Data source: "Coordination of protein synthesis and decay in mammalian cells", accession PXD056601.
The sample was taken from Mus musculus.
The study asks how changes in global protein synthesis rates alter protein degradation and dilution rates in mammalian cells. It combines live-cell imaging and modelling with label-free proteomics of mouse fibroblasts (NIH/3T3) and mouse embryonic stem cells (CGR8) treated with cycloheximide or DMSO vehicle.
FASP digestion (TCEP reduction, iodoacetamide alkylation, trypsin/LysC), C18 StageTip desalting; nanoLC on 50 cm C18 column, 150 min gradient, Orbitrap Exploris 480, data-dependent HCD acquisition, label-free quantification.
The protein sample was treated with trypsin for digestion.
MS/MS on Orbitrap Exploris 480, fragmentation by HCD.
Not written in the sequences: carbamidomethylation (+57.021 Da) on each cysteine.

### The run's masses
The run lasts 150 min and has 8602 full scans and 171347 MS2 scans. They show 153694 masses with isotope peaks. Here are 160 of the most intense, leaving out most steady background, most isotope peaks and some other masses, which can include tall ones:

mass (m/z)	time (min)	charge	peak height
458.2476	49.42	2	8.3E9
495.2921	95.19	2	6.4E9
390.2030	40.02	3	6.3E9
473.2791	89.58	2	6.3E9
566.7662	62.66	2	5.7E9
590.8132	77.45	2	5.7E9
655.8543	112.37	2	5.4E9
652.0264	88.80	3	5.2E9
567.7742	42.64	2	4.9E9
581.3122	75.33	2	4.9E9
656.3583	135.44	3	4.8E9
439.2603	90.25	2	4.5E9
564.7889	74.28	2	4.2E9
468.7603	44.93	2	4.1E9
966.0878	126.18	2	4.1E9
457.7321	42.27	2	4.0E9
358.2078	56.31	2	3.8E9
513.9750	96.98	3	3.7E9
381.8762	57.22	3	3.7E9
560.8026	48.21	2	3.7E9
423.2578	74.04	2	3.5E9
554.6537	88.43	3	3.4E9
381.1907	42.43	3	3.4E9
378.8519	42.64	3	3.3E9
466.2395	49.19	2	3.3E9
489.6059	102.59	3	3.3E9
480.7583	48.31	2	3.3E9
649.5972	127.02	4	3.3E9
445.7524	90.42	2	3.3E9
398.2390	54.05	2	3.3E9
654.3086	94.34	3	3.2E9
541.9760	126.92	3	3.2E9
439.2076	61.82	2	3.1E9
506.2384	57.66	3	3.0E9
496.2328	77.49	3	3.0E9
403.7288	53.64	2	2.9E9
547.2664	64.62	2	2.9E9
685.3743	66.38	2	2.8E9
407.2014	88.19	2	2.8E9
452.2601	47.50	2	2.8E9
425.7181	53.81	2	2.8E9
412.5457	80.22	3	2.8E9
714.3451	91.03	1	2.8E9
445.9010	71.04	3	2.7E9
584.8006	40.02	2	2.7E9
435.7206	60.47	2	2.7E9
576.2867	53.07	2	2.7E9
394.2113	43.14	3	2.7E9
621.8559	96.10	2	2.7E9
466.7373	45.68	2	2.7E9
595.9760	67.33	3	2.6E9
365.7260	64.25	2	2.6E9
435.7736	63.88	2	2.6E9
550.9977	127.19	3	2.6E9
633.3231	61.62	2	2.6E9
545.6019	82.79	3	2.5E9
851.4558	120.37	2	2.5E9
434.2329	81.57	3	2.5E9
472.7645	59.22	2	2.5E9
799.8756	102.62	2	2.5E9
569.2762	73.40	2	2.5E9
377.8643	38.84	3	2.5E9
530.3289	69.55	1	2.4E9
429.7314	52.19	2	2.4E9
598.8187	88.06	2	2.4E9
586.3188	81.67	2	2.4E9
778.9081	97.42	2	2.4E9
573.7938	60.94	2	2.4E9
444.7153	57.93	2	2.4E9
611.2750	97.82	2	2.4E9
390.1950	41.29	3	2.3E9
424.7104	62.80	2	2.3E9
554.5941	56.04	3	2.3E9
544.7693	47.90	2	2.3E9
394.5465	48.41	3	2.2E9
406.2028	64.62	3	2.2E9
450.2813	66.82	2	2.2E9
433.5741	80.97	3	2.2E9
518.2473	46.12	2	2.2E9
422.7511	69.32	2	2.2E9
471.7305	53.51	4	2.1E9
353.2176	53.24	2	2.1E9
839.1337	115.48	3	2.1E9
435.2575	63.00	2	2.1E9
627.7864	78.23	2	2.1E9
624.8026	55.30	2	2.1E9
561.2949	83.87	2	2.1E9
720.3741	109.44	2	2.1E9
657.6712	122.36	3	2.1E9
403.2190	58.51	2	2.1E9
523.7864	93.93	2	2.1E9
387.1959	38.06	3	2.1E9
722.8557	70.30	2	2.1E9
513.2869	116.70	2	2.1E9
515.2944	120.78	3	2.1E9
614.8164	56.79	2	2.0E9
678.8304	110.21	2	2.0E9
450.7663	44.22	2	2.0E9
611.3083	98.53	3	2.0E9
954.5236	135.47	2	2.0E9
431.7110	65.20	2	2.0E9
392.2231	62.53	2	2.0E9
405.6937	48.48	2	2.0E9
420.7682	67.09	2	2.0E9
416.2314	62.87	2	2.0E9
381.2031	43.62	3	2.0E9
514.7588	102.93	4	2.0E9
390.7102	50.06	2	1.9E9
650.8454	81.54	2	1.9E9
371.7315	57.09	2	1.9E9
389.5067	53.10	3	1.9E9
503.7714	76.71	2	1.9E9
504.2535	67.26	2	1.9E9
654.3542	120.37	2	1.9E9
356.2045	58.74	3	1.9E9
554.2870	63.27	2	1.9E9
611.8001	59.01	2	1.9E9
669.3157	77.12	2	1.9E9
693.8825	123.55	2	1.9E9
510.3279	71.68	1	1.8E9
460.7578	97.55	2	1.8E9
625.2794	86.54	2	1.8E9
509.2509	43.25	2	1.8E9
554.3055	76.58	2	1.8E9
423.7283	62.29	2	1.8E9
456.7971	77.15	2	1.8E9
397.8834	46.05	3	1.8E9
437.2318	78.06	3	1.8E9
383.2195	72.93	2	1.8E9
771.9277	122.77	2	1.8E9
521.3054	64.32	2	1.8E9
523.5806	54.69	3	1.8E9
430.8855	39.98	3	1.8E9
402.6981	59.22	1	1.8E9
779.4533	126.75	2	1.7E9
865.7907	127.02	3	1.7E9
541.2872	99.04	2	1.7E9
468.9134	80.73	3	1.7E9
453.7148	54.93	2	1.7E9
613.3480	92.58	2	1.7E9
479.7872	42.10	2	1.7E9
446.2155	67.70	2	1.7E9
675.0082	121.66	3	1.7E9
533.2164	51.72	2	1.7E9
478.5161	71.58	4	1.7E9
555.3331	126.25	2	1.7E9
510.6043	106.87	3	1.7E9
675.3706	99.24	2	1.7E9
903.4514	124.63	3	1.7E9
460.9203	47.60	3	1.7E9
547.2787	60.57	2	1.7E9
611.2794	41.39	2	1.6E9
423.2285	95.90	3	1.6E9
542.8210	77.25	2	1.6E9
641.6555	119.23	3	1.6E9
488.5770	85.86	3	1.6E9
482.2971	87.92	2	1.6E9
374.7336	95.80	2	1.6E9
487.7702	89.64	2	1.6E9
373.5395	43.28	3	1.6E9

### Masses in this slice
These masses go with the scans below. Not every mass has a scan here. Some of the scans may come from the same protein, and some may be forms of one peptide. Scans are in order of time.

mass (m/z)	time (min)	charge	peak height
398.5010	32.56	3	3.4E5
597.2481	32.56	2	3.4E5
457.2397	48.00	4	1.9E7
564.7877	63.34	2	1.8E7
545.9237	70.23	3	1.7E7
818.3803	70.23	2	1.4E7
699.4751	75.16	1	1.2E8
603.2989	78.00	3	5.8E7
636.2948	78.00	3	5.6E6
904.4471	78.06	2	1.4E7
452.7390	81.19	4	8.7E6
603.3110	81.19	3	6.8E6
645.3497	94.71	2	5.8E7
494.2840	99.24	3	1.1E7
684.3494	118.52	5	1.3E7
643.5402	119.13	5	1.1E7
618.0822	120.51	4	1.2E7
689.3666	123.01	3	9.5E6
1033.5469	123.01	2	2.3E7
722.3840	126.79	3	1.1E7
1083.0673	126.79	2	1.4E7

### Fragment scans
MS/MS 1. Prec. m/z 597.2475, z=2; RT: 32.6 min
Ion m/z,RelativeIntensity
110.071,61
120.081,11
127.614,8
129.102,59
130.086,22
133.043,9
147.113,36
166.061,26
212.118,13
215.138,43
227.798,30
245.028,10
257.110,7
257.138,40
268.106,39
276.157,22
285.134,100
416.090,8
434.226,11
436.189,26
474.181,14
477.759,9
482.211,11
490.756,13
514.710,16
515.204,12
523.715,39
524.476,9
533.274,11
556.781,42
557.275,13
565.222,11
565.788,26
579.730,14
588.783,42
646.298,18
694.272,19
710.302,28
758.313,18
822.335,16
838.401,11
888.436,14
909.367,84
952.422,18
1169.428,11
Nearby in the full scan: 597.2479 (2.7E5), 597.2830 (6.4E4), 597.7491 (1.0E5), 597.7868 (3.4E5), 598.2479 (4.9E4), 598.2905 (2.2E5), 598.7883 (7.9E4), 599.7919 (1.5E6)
Ion assignments: 110.07 -> imm H, 120.08 -> imm F, 129.10 -> y1-H2O, 130.09 -> y1-NH3, 133.04 -> imm C(cam), 147.11 -> y1, 257.14 -> a2, 276.16 -> y2, 285.13 -> b2, 436.19 -> y3, 474.18 -> internal SQEE, 482.21 -> b4-H2O, 514.71 -> y8-H2O 2+, 515.20 -> y8-NH3 2+, 523.72 -> y8 2+, 565.22 -> y4, 694.27 -> y5, 758.31 -> b6, 822.34 -> y6, 909.37 -> y7
Ranked matches:
#1 FHSQEECEK (prob. 99%)

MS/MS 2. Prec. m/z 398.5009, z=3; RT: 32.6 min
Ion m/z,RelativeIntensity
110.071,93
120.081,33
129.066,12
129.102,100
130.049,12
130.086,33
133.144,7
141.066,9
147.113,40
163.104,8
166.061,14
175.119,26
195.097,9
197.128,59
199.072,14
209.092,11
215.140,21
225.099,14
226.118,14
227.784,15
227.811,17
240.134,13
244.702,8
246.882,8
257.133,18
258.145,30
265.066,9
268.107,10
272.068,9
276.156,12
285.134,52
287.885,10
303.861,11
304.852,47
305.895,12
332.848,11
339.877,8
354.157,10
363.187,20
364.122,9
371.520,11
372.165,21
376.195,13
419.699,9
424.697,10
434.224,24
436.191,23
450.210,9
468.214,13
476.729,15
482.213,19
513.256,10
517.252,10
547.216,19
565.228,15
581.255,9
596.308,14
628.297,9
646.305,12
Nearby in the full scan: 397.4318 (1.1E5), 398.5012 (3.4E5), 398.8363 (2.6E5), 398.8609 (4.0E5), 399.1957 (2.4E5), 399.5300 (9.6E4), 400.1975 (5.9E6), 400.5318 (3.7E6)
The same neutral mass as scan 1, in a different charge state and at about the same time. Shared peaks include scan 1's b2, y1, y2, y3 and y4.
Ion assignments: 110.07 -> imm H, 120.08 -> imm F, 129.10 -> y1-H2O, 130.09 -> y1-NH3, 147.11 -> y1, 258.15 -> y2-H2O, 276.16 -> y2, 285.13 -> b2, 354.16 -> b3-H2O, 372.17 -> b3, 436.19 -> y3, 482.21 -> b4-H2O, 547.22 -> y4-H2O, 565.23 -> y4
Ranked matches:
#1 FHSQEECEK (prob. 99%)

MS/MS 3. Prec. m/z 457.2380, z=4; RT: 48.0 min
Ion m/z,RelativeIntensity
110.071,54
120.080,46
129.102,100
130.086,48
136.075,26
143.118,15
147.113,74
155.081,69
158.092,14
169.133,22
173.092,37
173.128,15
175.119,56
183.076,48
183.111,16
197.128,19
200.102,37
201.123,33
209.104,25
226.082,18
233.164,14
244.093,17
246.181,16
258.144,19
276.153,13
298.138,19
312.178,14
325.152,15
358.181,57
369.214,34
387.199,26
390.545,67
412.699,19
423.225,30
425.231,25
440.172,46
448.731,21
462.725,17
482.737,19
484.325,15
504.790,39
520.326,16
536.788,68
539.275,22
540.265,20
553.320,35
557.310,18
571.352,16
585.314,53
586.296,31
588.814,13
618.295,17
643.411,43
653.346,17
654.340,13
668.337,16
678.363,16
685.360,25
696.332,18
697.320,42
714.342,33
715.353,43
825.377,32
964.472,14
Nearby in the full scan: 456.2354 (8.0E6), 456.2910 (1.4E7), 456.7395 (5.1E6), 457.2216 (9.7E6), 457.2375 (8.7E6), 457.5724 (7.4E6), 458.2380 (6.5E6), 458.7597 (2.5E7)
Ion assignments: nothing assigned
Ranked matches: no peptide assigned

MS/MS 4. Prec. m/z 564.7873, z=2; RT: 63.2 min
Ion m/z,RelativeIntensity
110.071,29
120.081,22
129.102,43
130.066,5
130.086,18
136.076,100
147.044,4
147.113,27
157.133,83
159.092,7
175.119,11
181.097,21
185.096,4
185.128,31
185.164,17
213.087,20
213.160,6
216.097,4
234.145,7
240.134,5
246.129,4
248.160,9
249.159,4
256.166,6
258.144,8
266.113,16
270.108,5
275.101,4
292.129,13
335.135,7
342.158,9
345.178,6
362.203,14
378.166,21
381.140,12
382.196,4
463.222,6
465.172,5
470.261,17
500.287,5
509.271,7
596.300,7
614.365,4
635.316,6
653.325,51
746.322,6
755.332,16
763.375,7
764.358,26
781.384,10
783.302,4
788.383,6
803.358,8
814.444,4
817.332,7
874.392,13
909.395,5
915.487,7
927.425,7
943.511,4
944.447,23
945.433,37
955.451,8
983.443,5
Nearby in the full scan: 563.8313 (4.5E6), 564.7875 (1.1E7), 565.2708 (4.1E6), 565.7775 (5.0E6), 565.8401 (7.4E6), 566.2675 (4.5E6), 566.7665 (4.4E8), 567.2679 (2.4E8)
Ion assignments: 120.08 -> imm F, 129.10 -> y1-H2O, 130.09 -> y1-NH3, 136.08 -> imm Y, 147.11 -> y1, 157.13 -> a2, 185.13 -> b2, 216.10 -> internal NT, 248.16 -> y2, 292.13 -> internal YQ, 345.18 -> y3-NH3, 362.20 -> y3, 509.27 -> y4, 596.30 -> y5, 635.32 -> y6-H2O, 653.33 -> y6, 763.38 -> y7-H2O, 764.36 -> y7-NH3, 781.38 -> y7, 927.43 -> y8-NH3, 944.45 -> y8
Ranked matches:
#1 AIYQGSFNTK (prob. 99%)

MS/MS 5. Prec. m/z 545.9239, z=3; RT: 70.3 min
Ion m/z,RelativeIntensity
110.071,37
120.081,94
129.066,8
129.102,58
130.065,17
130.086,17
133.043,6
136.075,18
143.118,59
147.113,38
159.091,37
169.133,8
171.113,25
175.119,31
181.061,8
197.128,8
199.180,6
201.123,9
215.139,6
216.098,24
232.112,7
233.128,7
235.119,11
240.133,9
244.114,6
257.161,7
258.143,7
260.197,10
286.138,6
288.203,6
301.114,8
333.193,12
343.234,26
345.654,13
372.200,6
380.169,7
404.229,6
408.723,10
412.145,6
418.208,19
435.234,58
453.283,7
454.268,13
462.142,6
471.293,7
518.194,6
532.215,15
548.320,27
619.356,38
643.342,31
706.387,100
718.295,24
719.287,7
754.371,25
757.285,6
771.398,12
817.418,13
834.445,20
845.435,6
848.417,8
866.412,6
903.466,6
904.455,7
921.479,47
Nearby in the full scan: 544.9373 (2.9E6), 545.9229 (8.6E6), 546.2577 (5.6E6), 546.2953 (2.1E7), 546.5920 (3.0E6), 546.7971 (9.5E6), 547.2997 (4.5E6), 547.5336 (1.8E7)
Ion assignments: 120.08 -> b2-H2O 2+, 129.10 -> y1-H2O, 130.09 -> y1-NH3, 133.04 -> imm C(cam), 147.11 -> y1, 159.09 -> imm W, 240.13 -> b2-NH3, 257.16 -> b2, 301.11 -> internal QGD, 343.23 -> y3, 453.28 -> y4-H2O, 454.27 -> y4-NH3, 462.14 -> internal CDW, 471.29 -> y4, 532.22 -> b4, 643.34 -> y6, 718.30 -> b5, 754.37 -> y7-NH3, 771.40 -> y7
Ranked matches:
#1 KQCDWFQGDQPVK (prob. 99%)
Probable co-eluting peptide: GLSQSALPYR, charge 2, m/z 546.29; its peaks: 171.11 -> b2, 175.12 -> y1, 258.14 -> b3, 435.23 -> y3, 548.32 -> y4, 619.36 -> y5, 706.39 -> y6, 834.45 -> y7, 921.48 -> y8

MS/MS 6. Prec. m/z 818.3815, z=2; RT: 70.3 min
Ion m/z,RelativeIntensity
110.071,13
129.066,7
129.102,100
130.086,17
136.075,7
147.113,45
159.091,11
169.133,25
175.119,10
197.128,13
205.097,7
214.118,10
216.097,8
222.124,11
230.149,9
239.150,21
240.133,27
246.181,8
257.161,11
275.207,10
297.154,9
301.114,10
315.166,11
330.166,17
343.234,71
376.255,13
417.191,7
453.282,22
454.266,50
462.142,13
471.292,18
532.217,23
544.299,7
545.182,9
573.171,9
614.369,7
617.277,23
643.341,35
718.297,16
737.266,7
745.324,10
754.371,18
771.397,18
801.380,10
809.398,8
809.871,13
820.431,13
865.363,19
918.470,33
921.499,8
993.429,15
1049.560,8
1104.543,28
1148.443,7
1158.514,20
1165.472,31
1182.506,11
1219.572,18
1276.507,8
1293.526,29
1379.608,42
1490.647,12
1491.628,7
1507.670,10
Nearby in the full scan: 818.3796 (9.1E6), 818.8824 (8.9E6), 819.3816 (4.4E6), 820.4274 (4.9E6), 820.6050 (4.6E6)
The same neutral mass as scan 5, in a different charge state and at about the same time. Recurring here: scan 5's b2, b4, b5, y1, y3, y4, y6 and y7.
Ion assignments: 129.10 -> y1-H2O, 130.09 -> y1-NH3, 147.11 -> y1, 159.09 -> imm W, 169.13 -> internal PV-CO, 197.13 -> internal PV, 239.15 -> b2-H2O, 240.13 -> b2-NH3, 246.18 -> y2, 257.16 -> b2, 301.11 -> internal QGD, 343.23 -> y3, 417.19 -> b3, 453.28 -> y4-H2O, 454.27 -> y4-NH3, 462.14 -> internal CDW, 471.29 -> y4, 532.22 -> b4, 643.34 -> y6, 718.30 -> b5, 745.32 -> b12 2+, 754.37 -> y7-NH3, 771.40 -> y7, 809.87 -> precursor-NH3 2+, 865.36 -> b6, 918.47 -> y8, 993.43 -> b7, 1104.54 -> y9, 1148.44 -> b9-NH3, 1165.47 -> b9, 1219.57 -> y10, 1276.51 -> b10-NH3, 1293.53 -> b10, 1379.61 -> y11, 1490.65 -> y12-NH3, 1507.67 -> y12
Ranked matches:
#1 KQCDWFQGDQPVK (prob. 99%)

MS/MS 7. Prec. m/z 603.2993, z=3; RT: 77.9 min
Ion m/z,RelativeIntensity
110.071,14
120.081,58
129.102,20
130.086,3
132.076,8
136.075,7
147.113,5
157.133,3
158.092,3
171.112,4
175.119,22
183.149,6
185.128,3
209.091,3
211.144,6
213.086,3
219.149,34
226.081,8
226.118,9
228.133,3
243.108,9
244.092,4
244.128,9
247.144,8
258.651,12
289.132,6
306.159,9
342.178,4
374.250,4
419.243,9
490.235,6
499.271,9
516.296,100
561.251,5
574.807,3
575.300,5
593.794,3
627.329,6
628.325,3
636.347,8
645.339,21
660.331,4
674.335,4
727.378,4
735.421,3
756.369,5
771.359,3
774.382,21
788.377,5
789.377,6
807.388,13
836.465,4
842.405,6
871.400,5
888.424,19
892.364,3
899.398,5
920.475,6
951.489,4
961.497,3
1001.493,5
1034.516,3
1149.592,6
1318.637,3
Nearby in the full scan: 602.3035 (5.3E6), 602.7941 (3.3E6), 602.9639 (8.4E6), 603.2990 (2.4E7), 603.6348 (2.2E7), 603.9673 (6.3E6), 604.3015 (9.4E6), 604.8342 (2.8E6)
Ion assignments: 120.08 -> imm F, 158.09 -> y1-NH3, 175.12 -> y1, 183.15 -> internal PL-CO, 211.14 -> internal PL, 219.15 -> a2, 226.08 -> internal NE-H2O, 228.13 -> internal LN, 244.09 -> internal NE, 244.13 -> internal DK, 247.14 -> b2, 258.65 -> y4 2+, 289.13 -> y2-NH3, 306.16 -> y2, 419.24 -> y3, 499.27 -> y4-NH3, 516.30 -> y4, 627.33 -> y5-H2O, 645.34 -> y5, 660.33 -> b6-H2O, 756.37 -> y6-H2O, 774.38 -> y6, 789.38 -> b7-H2O, 807.39 -> b7, 871.40 -> y7-NH3, 888.42 -> y7, 920.48 -> b8, 1034.52 -> b9, 1318.64 -> y11
Ranked matches:
#1 FVDKSTELNEEPLMR (prob. 99%)

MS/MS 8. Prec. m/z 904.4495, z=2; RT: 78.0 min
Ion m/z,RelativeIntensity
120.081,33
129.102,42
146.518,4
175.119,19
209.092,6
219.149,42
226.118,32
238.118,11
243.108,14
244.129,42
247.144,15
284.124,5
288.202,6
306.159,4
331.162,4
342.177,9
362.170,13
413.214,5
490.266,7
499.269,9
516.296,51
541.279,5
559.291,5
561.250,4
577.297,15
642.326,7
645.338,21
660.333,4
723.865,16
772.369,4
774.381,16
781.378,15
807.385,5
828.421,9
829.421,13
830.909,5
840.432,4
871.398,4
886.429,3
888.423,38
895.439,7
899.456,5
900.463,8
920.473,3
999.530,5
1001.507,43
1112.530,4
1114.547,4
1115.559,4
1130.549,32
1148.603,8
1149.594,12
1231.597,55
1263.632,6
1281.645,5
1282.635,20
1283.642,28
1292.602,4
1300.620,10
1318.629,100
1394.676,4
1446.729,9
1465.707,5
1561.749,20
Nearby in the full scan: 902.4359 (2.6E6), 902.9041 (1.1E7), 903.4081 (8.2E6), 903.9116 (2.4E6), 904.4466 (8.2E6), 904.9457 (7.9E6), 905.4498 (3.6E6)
The same neutral mass as scan 7, in a different charge state and at about the same time. The peaks in common include scan 7's b8, y1, y2, y4, y5, y6, y7 and y11.
Ion assignments: 120.08 -> imm F, 175.12 -> y1, 219.15 -> a2, 244.13 -> internal DK, 247.14 -> b2, 306.16 -> y2, 331.16 -> internal DKS, 362.17 -> b3, 490.27 -> b4, 499.27 -> y4-NH3, 516.30 -> y4, 559.29 -> b5-H2O, 577.30 -> b5, 645.34 -> y5, 660.33 -> b6-H2O, 723.87 -> y12 2+, 772.37 -> y13-H2O 2+, 774.38 -> y6, 781.38 -> y13 2+, 807.39 -> b7, 830.91 -> y14 2+, 871.40 -> y7-NH3, 888.42 -> y7, 895.44 -> precursor-H2O 2+, 920.47 -> b8, 1001.51 -> y8, 1112.53 -> y9-H2O, 1130.55 -> y9, 1231.60 -> y10, 1292.60 -> b11, 1300.62 -> y11-H2O, 1318.63 -> y11, 1446.73 -> y12, 1561.75 -> y13
Ranked matches:
#1 FVDKSTELNEEPLMR (prob. 99%)

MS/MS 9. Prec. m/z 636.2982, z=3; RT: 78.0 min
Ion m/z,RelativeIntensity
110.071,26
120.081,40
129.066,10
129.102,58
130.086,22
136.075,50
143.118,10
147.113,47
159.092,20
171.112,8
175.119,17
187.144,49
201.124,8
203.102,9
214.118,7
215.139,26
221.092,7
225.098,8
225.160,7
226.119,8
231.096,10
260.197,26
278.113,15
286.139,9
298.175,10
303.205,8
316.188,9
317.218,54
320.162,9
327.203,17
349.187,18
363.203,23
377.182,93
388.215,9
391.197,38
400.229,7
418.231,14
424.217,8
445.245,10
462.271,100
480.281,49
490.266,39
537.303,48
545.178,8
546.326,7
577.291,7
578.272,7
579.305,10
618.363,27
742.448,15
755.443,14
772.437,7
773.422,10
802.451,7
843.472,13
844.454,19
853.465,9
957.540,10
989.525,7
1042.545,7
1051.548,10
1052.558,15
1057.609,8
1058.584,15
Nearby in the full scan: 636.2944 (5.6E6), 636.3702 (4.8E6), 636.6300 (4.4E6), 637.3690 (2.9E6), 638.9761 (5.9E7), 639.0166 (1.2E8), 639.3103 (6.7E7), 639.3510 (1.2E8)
Ion assignments: 120.08 -> imm F, 129.10 -> y1-H2O, 130.09 -> y1-NH3, 147.11 -> y1, 159.09 -> imm W, 303.21 -> y3, 418.23 -> y4, 546.33 -> y5, 577.29 -> y11-NH3 2+, 742.45 -> y7, 1042.55 -> y10
Ranked matches:
#1 QCDWFQGDQPVKN(+0.98)GVK (prob. 85%)

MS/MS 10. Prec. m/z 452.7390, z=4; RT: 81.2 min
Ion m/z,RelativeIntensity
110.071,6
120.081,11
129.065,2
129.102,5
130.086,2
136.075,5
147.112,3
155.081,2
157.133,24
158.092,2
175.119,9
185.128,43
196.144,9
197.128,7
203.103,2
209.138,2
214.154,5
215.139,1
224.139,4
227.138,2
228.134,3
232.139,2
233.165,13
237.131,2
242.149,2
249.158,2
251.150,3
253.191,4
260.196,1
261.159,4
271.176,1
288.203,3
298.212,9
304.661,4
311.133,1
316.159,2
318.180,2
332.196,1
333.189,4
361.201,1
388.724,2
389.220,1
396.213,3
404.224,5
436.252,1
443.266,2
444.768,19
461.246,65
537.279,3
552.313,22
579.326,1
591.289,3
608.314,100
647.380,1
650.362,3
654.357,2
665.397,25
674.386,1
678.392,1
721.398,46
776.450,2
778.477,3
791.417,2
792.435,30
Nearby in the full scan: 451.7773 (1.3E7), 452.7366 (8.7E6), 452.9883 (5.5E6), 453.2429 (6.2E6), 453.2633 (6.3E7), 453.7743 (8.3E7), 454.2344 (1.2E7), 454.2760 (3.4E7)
Ion assignments: 110.07 -> imm H, 129.10 -> y1-H2O, 130.09 -> y1-NH3, 136.08 -> imm Y, 147.11 -> y1, 260.20 -> y2, 311.13 -> b3-H2O, 388.72 -> y6 2+, 776.45 -> y6
Ranked matches:
#1 EAQEQAYLVHIEHLK (prob. 60%)
Probable co-eluting peptide: IAIFGATGR, charge 2, m/z 453.26; its peaks: 175.12 -> y1, 185.13 -> b2, 232.14 -> y2, 298.21 -> b3, 333.19 -> y3, 404.22 -> y4, 461.25 -> y5, 608.31 -> y6, 674.39 -> b7, 721.40 -> y7, 792.44 -> y8

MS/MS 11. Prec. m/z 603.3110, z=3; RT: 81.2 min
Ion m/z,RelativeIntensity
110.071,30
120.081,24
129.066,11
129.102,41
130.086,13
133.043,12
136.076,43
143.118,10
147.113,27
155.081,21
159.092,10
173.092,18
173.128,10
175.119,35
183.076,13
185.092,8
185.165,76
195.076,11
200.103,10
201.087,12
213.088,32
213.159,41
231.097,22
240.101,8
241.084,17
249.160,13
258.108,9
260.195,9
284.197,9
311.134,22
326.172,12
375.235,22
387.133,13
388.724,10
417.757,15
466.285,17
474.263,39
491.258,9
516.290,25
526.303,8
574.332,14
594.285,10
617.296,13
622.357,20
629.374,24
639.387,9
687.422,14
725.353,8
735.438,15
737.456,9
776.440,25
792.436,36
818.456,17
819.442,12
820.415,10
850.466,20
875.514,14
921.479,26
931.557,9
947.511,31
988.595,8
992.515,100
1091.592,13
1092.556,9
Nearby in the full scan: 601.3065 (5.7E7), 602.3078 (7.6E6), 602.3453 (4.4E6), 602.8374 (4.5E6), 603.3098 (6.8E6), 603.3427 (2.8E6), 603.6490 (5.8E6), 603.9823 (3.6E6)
Ion assignments: 110.07 -> imm H, 129.10 -> y1-H2O, 130.09 -> y1-NH3, 136.08 -> imm Y, 147.11 -> y1, 173.09 -> a2, 183.08 -> b2-H2O, 201.09 -> b2, 260.20 -> y2, 311.13 -> b3-H2O, 388.72 -> y6 2+, 526.30 -> y4, 622.36 -> y5-NH3, 639.39 -> y5, 776.44 -> y6, 875.51 -> y7, 988.60 -> y8
Ranked matches:
#1 EAQEQAYLVHIEHLK (prob. 90%)

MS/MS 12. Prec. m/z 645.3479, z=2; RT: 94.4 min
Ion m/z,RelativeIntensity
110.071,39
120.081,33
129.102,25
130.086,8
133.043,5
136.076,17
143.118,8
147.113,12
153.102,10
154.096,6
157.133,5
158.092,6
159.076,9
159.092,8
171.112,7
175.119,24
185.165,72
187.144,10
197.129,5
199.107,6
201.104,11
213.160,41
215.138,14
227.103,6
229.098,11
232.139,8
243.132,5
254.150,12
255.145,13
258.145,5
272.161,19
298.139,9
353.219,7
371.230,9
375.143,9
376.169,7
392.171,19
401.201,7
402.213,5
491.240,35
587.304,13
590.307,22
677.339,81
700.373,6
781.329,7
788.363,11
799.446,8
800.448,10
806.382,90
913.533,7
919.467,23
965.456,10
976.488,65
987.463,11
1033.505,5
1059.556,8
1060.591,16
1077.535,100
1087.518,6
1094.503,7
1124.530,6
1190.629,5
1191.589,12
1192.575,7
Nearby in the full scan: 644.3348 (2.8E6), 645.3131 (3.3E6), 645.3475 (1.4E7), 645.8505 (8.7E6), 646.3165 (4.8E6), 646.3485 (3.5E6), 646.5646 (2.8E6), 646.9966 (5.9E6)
Ion assignments: 133.04 -> imm C(cam), 143.12 -> internal GL-CO, 158.09 -> y1-NH3, 159.08 -> internal TG, 171.11 -> internal GL, 175.12 -> y1, 185.17 -> a2, 187.14 -> internal LT-CO, 197.13 -> internal LT-H2O, 213.16 -> b2, 215.14 -> internal LT, 232.14 -> y2, 243.13 -> internal LE, 254.15 -> internal LTG-H2O, 272.16 -> internal LTG, 353.22 -> b4-H2O, 371.23 -> b4, 375.14 -> y3-NH3, 392.17 -> y3, 401.20 -> internal TGLE, 491.24 -> y4, 587.30 -> y11-NH3 2+, 590.31 -> y5, 677.34 -> y6, 806.38 -> y7, 919.47 -> y8, 976.49 -> y9, 1077.54 -> y10, 1190.63 -> y11
Ranked matches:
#1 VLTGLESVVCGR (prob. 99%)

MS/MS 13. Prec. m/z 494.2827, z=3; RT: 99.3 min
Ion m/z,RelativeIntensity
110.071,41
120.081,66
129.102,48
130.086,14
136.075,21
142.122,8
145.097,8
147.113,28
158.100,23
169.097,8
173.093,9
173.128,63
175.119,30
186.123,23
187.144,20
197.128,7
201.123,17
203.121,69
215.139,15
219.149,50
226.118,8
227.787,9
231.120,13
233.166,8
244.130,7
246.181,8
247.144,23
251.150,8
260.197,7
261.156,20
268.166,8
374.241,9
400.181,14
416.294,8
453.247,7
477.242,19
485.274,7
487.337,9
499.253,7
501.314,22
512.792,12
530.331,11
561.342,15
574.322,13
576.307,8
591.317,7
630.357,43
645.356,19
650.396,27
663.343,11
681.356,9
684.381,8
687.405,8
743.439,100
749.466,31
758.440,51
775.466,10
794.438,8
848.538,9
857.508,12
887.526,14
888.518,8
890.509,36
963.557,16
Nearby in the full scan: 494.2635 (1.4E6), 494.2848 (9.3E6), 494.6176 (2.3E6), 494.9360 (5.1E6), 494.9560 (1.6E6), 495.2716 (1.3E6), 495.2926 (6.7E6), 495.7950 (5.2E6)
Ion assignments: 110.07 -> imm H, 129.10 -> y1-H2O, 130.09 -> y1-NH3, 147.11 -> y1, 187.14 -> a2, 197.13 -> b2-H2O, 215.14 -> b2, 244.13 -> y2-NH3, 261.16 -> y2, 374.24 -> y3, 485.27 -> y4-H2O, 512.79 -> y9 2+, 574.32 -> y5, 576.31 -> b5-H2O, 663.34 -> b6-H2O, 681.36 -> b6, 684.38 -> y12 2+, 687.41 -> y6, 794.44 -> b7, 887.53 -> y8
Ranked matches:
#1 ITELHSIIAELNK (prob. 99%)
Probable co-eluting peptide: TVTAM(+15.99)DVVYALKR, charge 3, m/z 494.94; its peaks: 175.12 -> y1, 201.12 -> b2, 487.34 -> y4, 650.40 -> y5, 749.47 -> y6, 848.54 -> y7, 963.56 -> y8

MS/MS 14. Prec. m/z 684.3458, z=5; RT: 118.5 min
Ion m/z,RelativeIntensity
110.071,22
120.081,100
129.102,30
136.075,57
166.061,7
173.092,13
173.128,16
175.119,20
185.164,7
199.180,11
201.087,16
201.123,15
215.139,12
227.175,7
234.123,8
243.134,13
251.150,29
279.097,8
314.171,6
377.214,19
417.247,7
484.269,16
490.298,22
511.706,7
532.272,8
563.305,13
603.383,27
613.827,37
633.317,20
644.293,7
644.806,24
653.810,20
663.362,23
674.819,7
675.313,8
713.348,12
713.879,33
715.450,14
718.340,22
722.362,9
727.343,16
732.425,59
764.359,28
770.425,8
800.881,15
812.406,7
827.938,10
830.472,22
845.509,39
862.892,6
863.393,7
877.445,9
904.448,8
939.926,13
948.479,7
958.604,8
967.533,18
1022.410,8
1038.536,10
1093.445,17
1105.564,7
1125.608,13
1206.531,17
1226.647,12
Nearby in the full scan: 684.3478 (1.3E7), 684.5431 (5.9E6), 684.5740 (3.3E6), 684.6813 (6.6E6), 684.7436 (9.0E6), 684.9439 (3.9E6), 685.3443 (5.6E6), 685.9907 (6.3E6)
Ion assignments: 110.07 -> imm H, 120.08 -> imm F, 136.08 -> imm Y, 173.13 -> internal TV-CO, 175.12 -> y1, 201.12 -> internal TV, 215.14 -> internal LT, 251.15 -> b2, 279.10 -> internal YD, 484.27 -> y8 2+, 563.31 -> y10 2+, 613.83 -> y11 2+, 644.81 -> b11-H2O 2+, 653.81 -> b11 2+, 663.36 -> y12 2+, 713.88 -> y13 2+, 715.45 -> y6, 718.34 -> b12-H2O 2+, 727.34 -> b12 2+, 770.43 -> y14 2+, 800.88 -> b13 2+, 827.94 -> y15 2+, 830.47 -> y7, 939.93 -> b15 2+, 948.48 -> b7, 967.53 -> y8, 1125.61 -> y10, 1226.65 -> y11
Ranked matches:
#1 LHWERPEPSSSFFYDLTVTSAHDQSLVLR (prob. 99%)

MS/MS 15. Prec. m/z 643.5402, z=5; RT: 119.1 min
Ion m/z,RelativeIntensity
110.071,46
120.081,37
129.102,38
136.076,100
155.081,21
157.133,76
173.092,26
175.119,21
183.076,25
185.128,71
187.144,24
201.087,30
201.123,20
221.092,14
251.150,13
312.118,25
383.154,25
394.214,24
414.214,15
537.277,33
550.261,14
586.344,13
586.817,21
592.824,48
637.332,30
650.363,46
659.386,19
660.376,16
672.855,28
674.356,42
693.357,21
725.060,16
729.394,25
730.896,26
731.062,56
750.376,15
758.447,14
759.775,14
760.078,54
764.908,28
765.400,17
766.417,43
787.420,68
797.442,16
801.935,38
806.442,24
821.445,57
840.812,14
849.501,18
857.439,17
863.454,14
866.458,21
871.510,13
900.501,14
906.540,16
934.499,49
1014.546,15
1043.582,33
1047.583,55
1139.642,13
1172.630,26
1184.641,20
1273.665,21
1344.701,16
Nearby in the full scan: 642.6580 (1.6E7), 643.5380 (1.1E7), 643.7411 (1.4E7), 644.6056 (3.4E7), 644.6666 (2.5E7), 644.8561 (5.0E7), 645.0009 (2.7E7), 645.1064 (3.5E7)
Ion assignments: 110.07 -> imm H, 136.08 -> imm Y, 175.12 -> y1, 221.09 -> b2, 586.34 -> y10 2+, 659.39 -> y5, 758.45 -> y6, 759.78 -> y21 3+, 849.50 -> y16 2+, 1043.58 -> y9
Ranked matches:
#1 YGNDSSAELSELHLAALASLKGDIVELNKR (prob. 90%)

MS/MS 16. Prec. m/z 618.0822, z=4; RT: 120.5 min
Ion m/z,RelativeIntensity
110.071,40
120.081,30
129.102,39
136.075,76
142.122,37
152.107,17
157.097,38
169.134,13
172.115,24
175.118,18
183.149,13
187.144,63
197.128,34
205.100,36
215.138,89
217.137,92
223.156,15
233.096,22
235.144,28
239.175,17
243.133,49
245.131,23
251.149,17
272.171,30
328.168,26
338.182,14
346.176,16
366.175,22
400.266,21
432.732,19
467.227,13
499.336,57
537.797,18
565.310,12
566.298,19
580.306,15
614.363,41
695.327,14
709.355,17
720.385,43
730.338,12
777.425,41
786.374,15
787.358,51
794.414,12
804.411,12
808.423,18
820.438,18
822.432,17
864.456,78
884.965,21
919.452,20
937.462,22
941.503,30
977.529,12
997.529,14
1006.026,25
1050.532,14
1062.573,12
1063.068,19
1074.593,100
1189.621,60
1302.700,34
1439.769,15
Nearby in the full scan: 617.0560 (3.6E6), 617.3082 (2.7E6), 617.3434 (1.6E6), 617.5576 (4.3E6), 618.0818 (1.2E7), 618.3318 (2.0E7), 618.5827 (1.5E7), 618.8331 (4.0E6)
Ion assignments: 110.07 -> imm H, 136.08 -> imm Y, 175.12 -> y1, 187.14 -> a2, 197.13 -> b2-H2O, 205.10 -> internal TM-CO, 215.14 -> b2, 217.14 -> internal ML-CO, 223.16 -> internal IH-CO, 233.10 -> internal TM, 243.13 -> internal LE, 245.13 -> internal ML, 251.15 -> internal IH, 272.17 -> y2, 328.17 -> b3-H2O, 338.18 -> internal SIH, 346.18 -> b3, 366.18 -> internal HID, 400.27 -> y3, 432.73 -> y7 2+, 467.23 -> internal ESIH, 499.34 -> y4, 537.80 -> y9 2+, 614.36 -> y5, 720.39 -> y12 2+, 777.43 -> y6, 794.41 -> b14-H2O 2+, 820.44 -> y14 2+, 864.46 -> y7, 884.97 -> y15 2+, 941.50 -> y16 2+, 977.53 -> y8, 1006.03 -> y17 2+, 1062.57 -> y18 2+, 1063.07 -> y18 2+ isotope, 1074.59 -> y9, 1189.62 -> y10, 1302.70 -> y11, 1439.77 -> y12
Ranked matches:
#1 LTMLELESIHIDPLSYDVKPR (prob. 99%)

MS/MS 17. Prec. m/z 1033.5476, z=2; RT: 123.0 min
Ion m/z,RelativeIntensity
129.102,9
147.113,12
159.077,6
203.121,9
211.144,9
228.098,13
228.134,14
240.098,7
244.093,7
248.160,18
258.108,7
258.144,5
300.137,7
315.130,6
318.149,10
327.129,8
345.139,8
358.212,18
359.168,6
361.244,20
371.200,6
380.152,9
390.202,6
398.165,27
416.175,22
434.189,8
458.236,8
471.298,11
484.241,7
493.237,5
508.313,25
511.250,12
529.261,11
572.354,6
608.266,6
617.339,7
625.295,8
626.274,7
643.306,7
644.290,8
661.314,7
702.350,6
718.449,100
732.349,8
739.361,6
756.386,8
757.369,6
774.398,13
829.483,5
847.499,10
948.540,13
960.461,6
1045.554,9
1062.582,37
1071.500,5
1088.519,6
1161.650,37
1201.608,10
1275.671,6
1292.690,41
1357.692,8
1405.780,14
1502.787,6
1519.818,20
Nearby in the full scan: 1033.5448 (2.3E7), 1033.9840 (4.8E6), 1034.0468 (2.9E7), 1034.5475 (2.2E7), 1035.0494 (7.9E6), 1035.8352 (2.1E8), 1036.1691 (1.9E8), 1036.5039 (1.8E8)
Ion assignments: 129.10 -> y1-H2O, 147.11 -> y1, 159.08 -> b2, 211.14 -> internal PL, 228.10 -> b3-H2O, 228.13 -> internal IN, 248.16 -> y2, 315.13 -> b4-H2O, 327.13 -> internal NTE-H2O, 345.14 -> internal NTE, 358.21 -> internal PLF, 361.24 -> y3, 416.18 -> b5-H2O, 434.19 -> b5, 471.30 -> internal PLFL, 508.31 -> y4, 529.26 -> b6-H2O, 643.31 -> b7-H2O, 644.29 -> b7-NH3, 661.31 -> b7, 718.45 -> y6, 756.39 -> b8-H2O, 757.37 -> b8-NH3, 774.40 -> b8, 829.48 -> y7-H2O, 847.50 -> y7, 948.54 -> y8, 1045.55 -> y9-NH3, 1062.58 -> y9, 1161.65 -> y10, 1275.67 -> y11-NH3, 1292.69 -> y11, 1405.78 -> y12, 1502.79 -> y13-NH3, 1519.82 -> y13
Ranked matches:
#1 ASSSTINLMVNTEPLFLTK (prob. 99%)

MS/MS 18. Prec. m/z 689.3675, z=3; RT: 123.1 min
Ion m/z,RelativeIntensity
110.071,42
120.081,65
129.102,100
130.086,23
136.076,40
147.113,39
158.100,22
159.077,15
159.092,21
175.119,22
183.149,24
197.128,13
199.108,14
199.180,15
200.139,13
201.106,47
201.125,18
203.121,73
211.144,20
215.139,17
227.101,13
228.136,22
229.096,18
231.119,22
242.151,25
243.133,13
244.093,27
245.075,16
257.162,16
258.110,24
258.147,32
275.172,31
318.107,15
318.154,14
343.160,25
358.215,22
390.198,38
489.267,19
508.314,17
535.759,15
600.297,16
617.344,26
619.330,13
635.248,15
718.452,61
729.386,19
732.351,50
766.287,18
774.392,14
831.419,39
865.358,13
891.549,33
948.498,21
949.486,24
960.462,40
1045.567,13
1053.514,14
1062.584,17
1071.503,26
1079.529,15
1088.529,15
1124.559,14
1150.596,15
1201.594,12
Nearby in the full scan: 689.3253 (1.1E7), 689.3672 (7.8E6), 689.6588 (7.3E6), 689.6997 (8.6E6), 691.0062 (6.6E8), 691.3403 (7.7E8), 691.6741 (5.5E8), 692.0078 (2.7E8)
The same neutral mass as scan 17, at another charge and at about the same time. Shared peaks include that scan's b2, b8, y1, y4, y6 and y9.
Ion assignments: 120.08 -> imm F, 129.10 -> y1-H2O, 130.09 -> y1-NH3, 147.11 -> y1, 159.08 -> b2, 508.31 -> y4, 718.45 -> y6, 774.39 -> b8, 1045.57 -> y9-NH3, 1062.58 -> y9, 1201.59 -> b12-H2O
Ranked matches:
#1 ASSSTINLMVNTEPLFLTK (prob. 90%)

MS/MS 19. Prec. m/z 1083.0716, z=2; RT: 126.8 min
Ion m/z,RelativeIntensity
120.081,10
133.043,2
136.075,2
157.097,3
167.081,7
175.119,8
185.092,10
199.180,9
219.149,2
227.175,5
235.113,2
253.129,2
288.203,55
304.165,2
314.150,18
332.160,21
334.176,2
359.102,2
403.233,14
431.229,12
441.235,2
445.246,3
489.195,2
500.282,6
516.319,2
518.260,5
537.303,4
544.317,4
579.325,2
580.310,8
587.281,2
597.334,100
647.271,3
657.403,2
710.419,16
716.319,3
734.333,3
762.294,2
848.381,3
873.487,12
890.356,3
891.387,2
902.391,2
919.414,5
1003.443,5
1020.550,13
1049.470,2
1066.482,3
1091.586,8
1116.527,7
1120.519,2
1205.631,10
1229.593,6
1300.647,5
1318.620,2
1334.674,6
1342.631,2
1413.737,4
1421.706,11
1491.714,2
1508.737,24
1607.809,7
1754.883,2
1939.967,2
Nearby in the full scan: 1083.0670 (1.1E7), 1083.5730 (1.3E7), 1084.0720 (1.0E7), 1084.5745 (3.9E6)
Ion assignments: 120.08 -> imm F, 136.08 -> imm Y, 157.10 -> internal PS-CO, 167.08 -> internal PS-H2O, 175.12 -> y1, 185.09 -> internal PS, 199.18 -> a2, 227.18 -> b2, 288.20 -> y2, 314.15 -> internal PSF-H2O, 332.16 -> internal PSF, 334.18 -> internal SFV, 403.23 -> y3, 431.23 -> internal PSFV, 445.25 -> internal LPSF, 500.28 -> y4, 518.26 -> internal PSFVS, 579.33 -> y5-H2O, 580.31 -> y5-NH3, 597.33 -> y5, 657.40 -> b6, 710.42 -> y6, 873.49 -> y7, 1020.55 -> y8, 1091.59 -> y9, 1205.63 -> y10, 1334.67 -> y11, 1421.71 -> y12, 1491.71 -> y13-NH3, 1508.74 -> y13, 1607.81 -> y14, 1754.88 -> y15
Ranked matches:
#1 LLPSFVSSENAFYLPPDLR (prob. 99%)

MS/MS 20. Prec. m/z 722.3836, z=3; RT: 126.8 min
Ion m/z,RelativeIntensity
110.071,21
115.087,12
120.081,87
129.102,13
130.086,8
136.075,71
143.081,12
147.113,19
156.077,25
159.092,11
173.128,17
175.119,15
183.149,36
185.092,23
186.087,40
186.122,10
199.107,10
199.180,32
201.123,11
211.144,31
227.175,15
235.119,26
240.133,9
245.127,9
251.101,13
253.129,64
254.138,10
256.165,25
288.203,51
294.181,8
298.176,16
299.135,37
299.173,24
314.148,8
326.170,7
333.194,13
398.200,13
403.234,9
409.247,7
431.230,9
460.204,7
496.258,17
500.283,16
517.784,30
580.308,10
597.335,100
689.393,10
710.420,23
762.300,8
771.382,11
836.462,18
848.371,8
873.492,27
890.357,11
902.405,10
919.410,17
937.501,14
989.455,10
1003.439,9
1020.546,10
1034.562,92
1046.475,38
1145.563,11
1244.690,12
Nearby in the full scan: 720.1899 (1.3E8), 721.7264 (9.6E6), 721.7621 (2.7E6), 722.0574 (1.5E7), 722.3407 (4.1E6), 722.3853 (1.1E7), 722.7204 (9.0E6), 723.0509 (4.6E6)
The same neutral mass as scan 19, in a different charge state and at about the same time. Shared peaks include scan 19's y1, y2, y3, y4, y5, y6, y7 and y8.
Ion assignments: 120.08 -> imm F, 136.08 -> imm Y, 175.12 -> y1, 199.18 -> a2, 227.18 -> b2, 288.20 -> y2, 298.18 -> internal LPS, 299.17 -> y5 2+, 326.17 -> internal PDL, 403.23 -> y3, 431.23 -> internal PSFV, 500.28 -> y4, 580.31 -> y5-NH3, 597.34 -> y5, 710.42 -> y6, 873.49 -> y7, 1020.55 -> y8
Ranked matches:
#1 LLPSFVSSENAFYLPPDLR (prob. 99%)

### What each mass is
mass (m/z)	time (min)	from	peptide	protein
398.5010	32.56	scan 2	FHSQEECEK	Col6a3
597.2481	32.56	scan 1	FHSQEECEK	Col6a3
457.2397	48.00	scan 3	unassigned	-
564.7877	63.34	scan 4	AIYQGSFNTK	Col6a3
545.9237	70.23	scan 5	KQCDWFQGDQPVK	Col6a3
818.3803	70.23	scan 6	KQCDWFQGDQPVK	Col6a3
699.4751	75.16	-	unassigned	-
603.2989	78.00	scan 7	FVDKSTELNEEPLMR	Col6a3
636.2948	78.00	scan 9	QCDWFQGDQPVKN(+0.98)GVK	Col6a3
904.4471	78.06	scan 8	FVDKSTELNEEPLMR	Col6a3
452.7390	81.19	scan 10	EAQEQAYLVHIEHLK (uncertain)	Mcc, if the peptide is right
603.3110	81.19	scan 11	EAQEQAYLVHIEHLK	Mcc
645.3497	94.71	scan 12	VLTGLESVVCGR	Mcc
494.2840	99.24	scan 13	ITELHSIIAELNK	Mcc
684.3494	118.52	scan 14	LHWERPEPSSSFFYDLTVTSAHDQSLVLR	Col6a3
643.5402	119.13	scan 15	YGNDSSAELSELHLAALASLKGDIVELNKR	Mcc
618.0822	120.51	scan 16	LTMLELESIHIDPLSYDVKPR	Mcc
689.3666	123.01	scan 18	ASSSTINLMVNTEPLFLTK	Col6a3
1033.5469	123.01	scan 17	ASSSTINLMVNTEPLFLTK	Col6a3
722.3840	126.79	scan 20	LLPSFVSSENAFYLPPDLR	Col6a3
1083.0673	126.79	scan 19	LLPSFVSSENAFYLPPDLR	Col6a3

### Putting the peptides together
- Scans 1, 2, 4, 5, 6, 7, 8, 9, 14, 17, 18, 19 and 20: 8 peptides of Collagen alpha-3(VI) chain (Col6a3, E9PWQ3). These scans cover residues 2794-2808, 2812-2847, 3123-3151, 3184-3193, 3206-3224 and 3268-3276 of its 3284 residues.
- Scans 11, 12, 13, 15 and 16: 5 peptides of Mutated in colorectal cancers (Mcc, G3UW40). These scans cover residues 9-38, 82-94, 165-176, 585-605 and 654-668 of its 828 residues. Scan 10 may belong here too.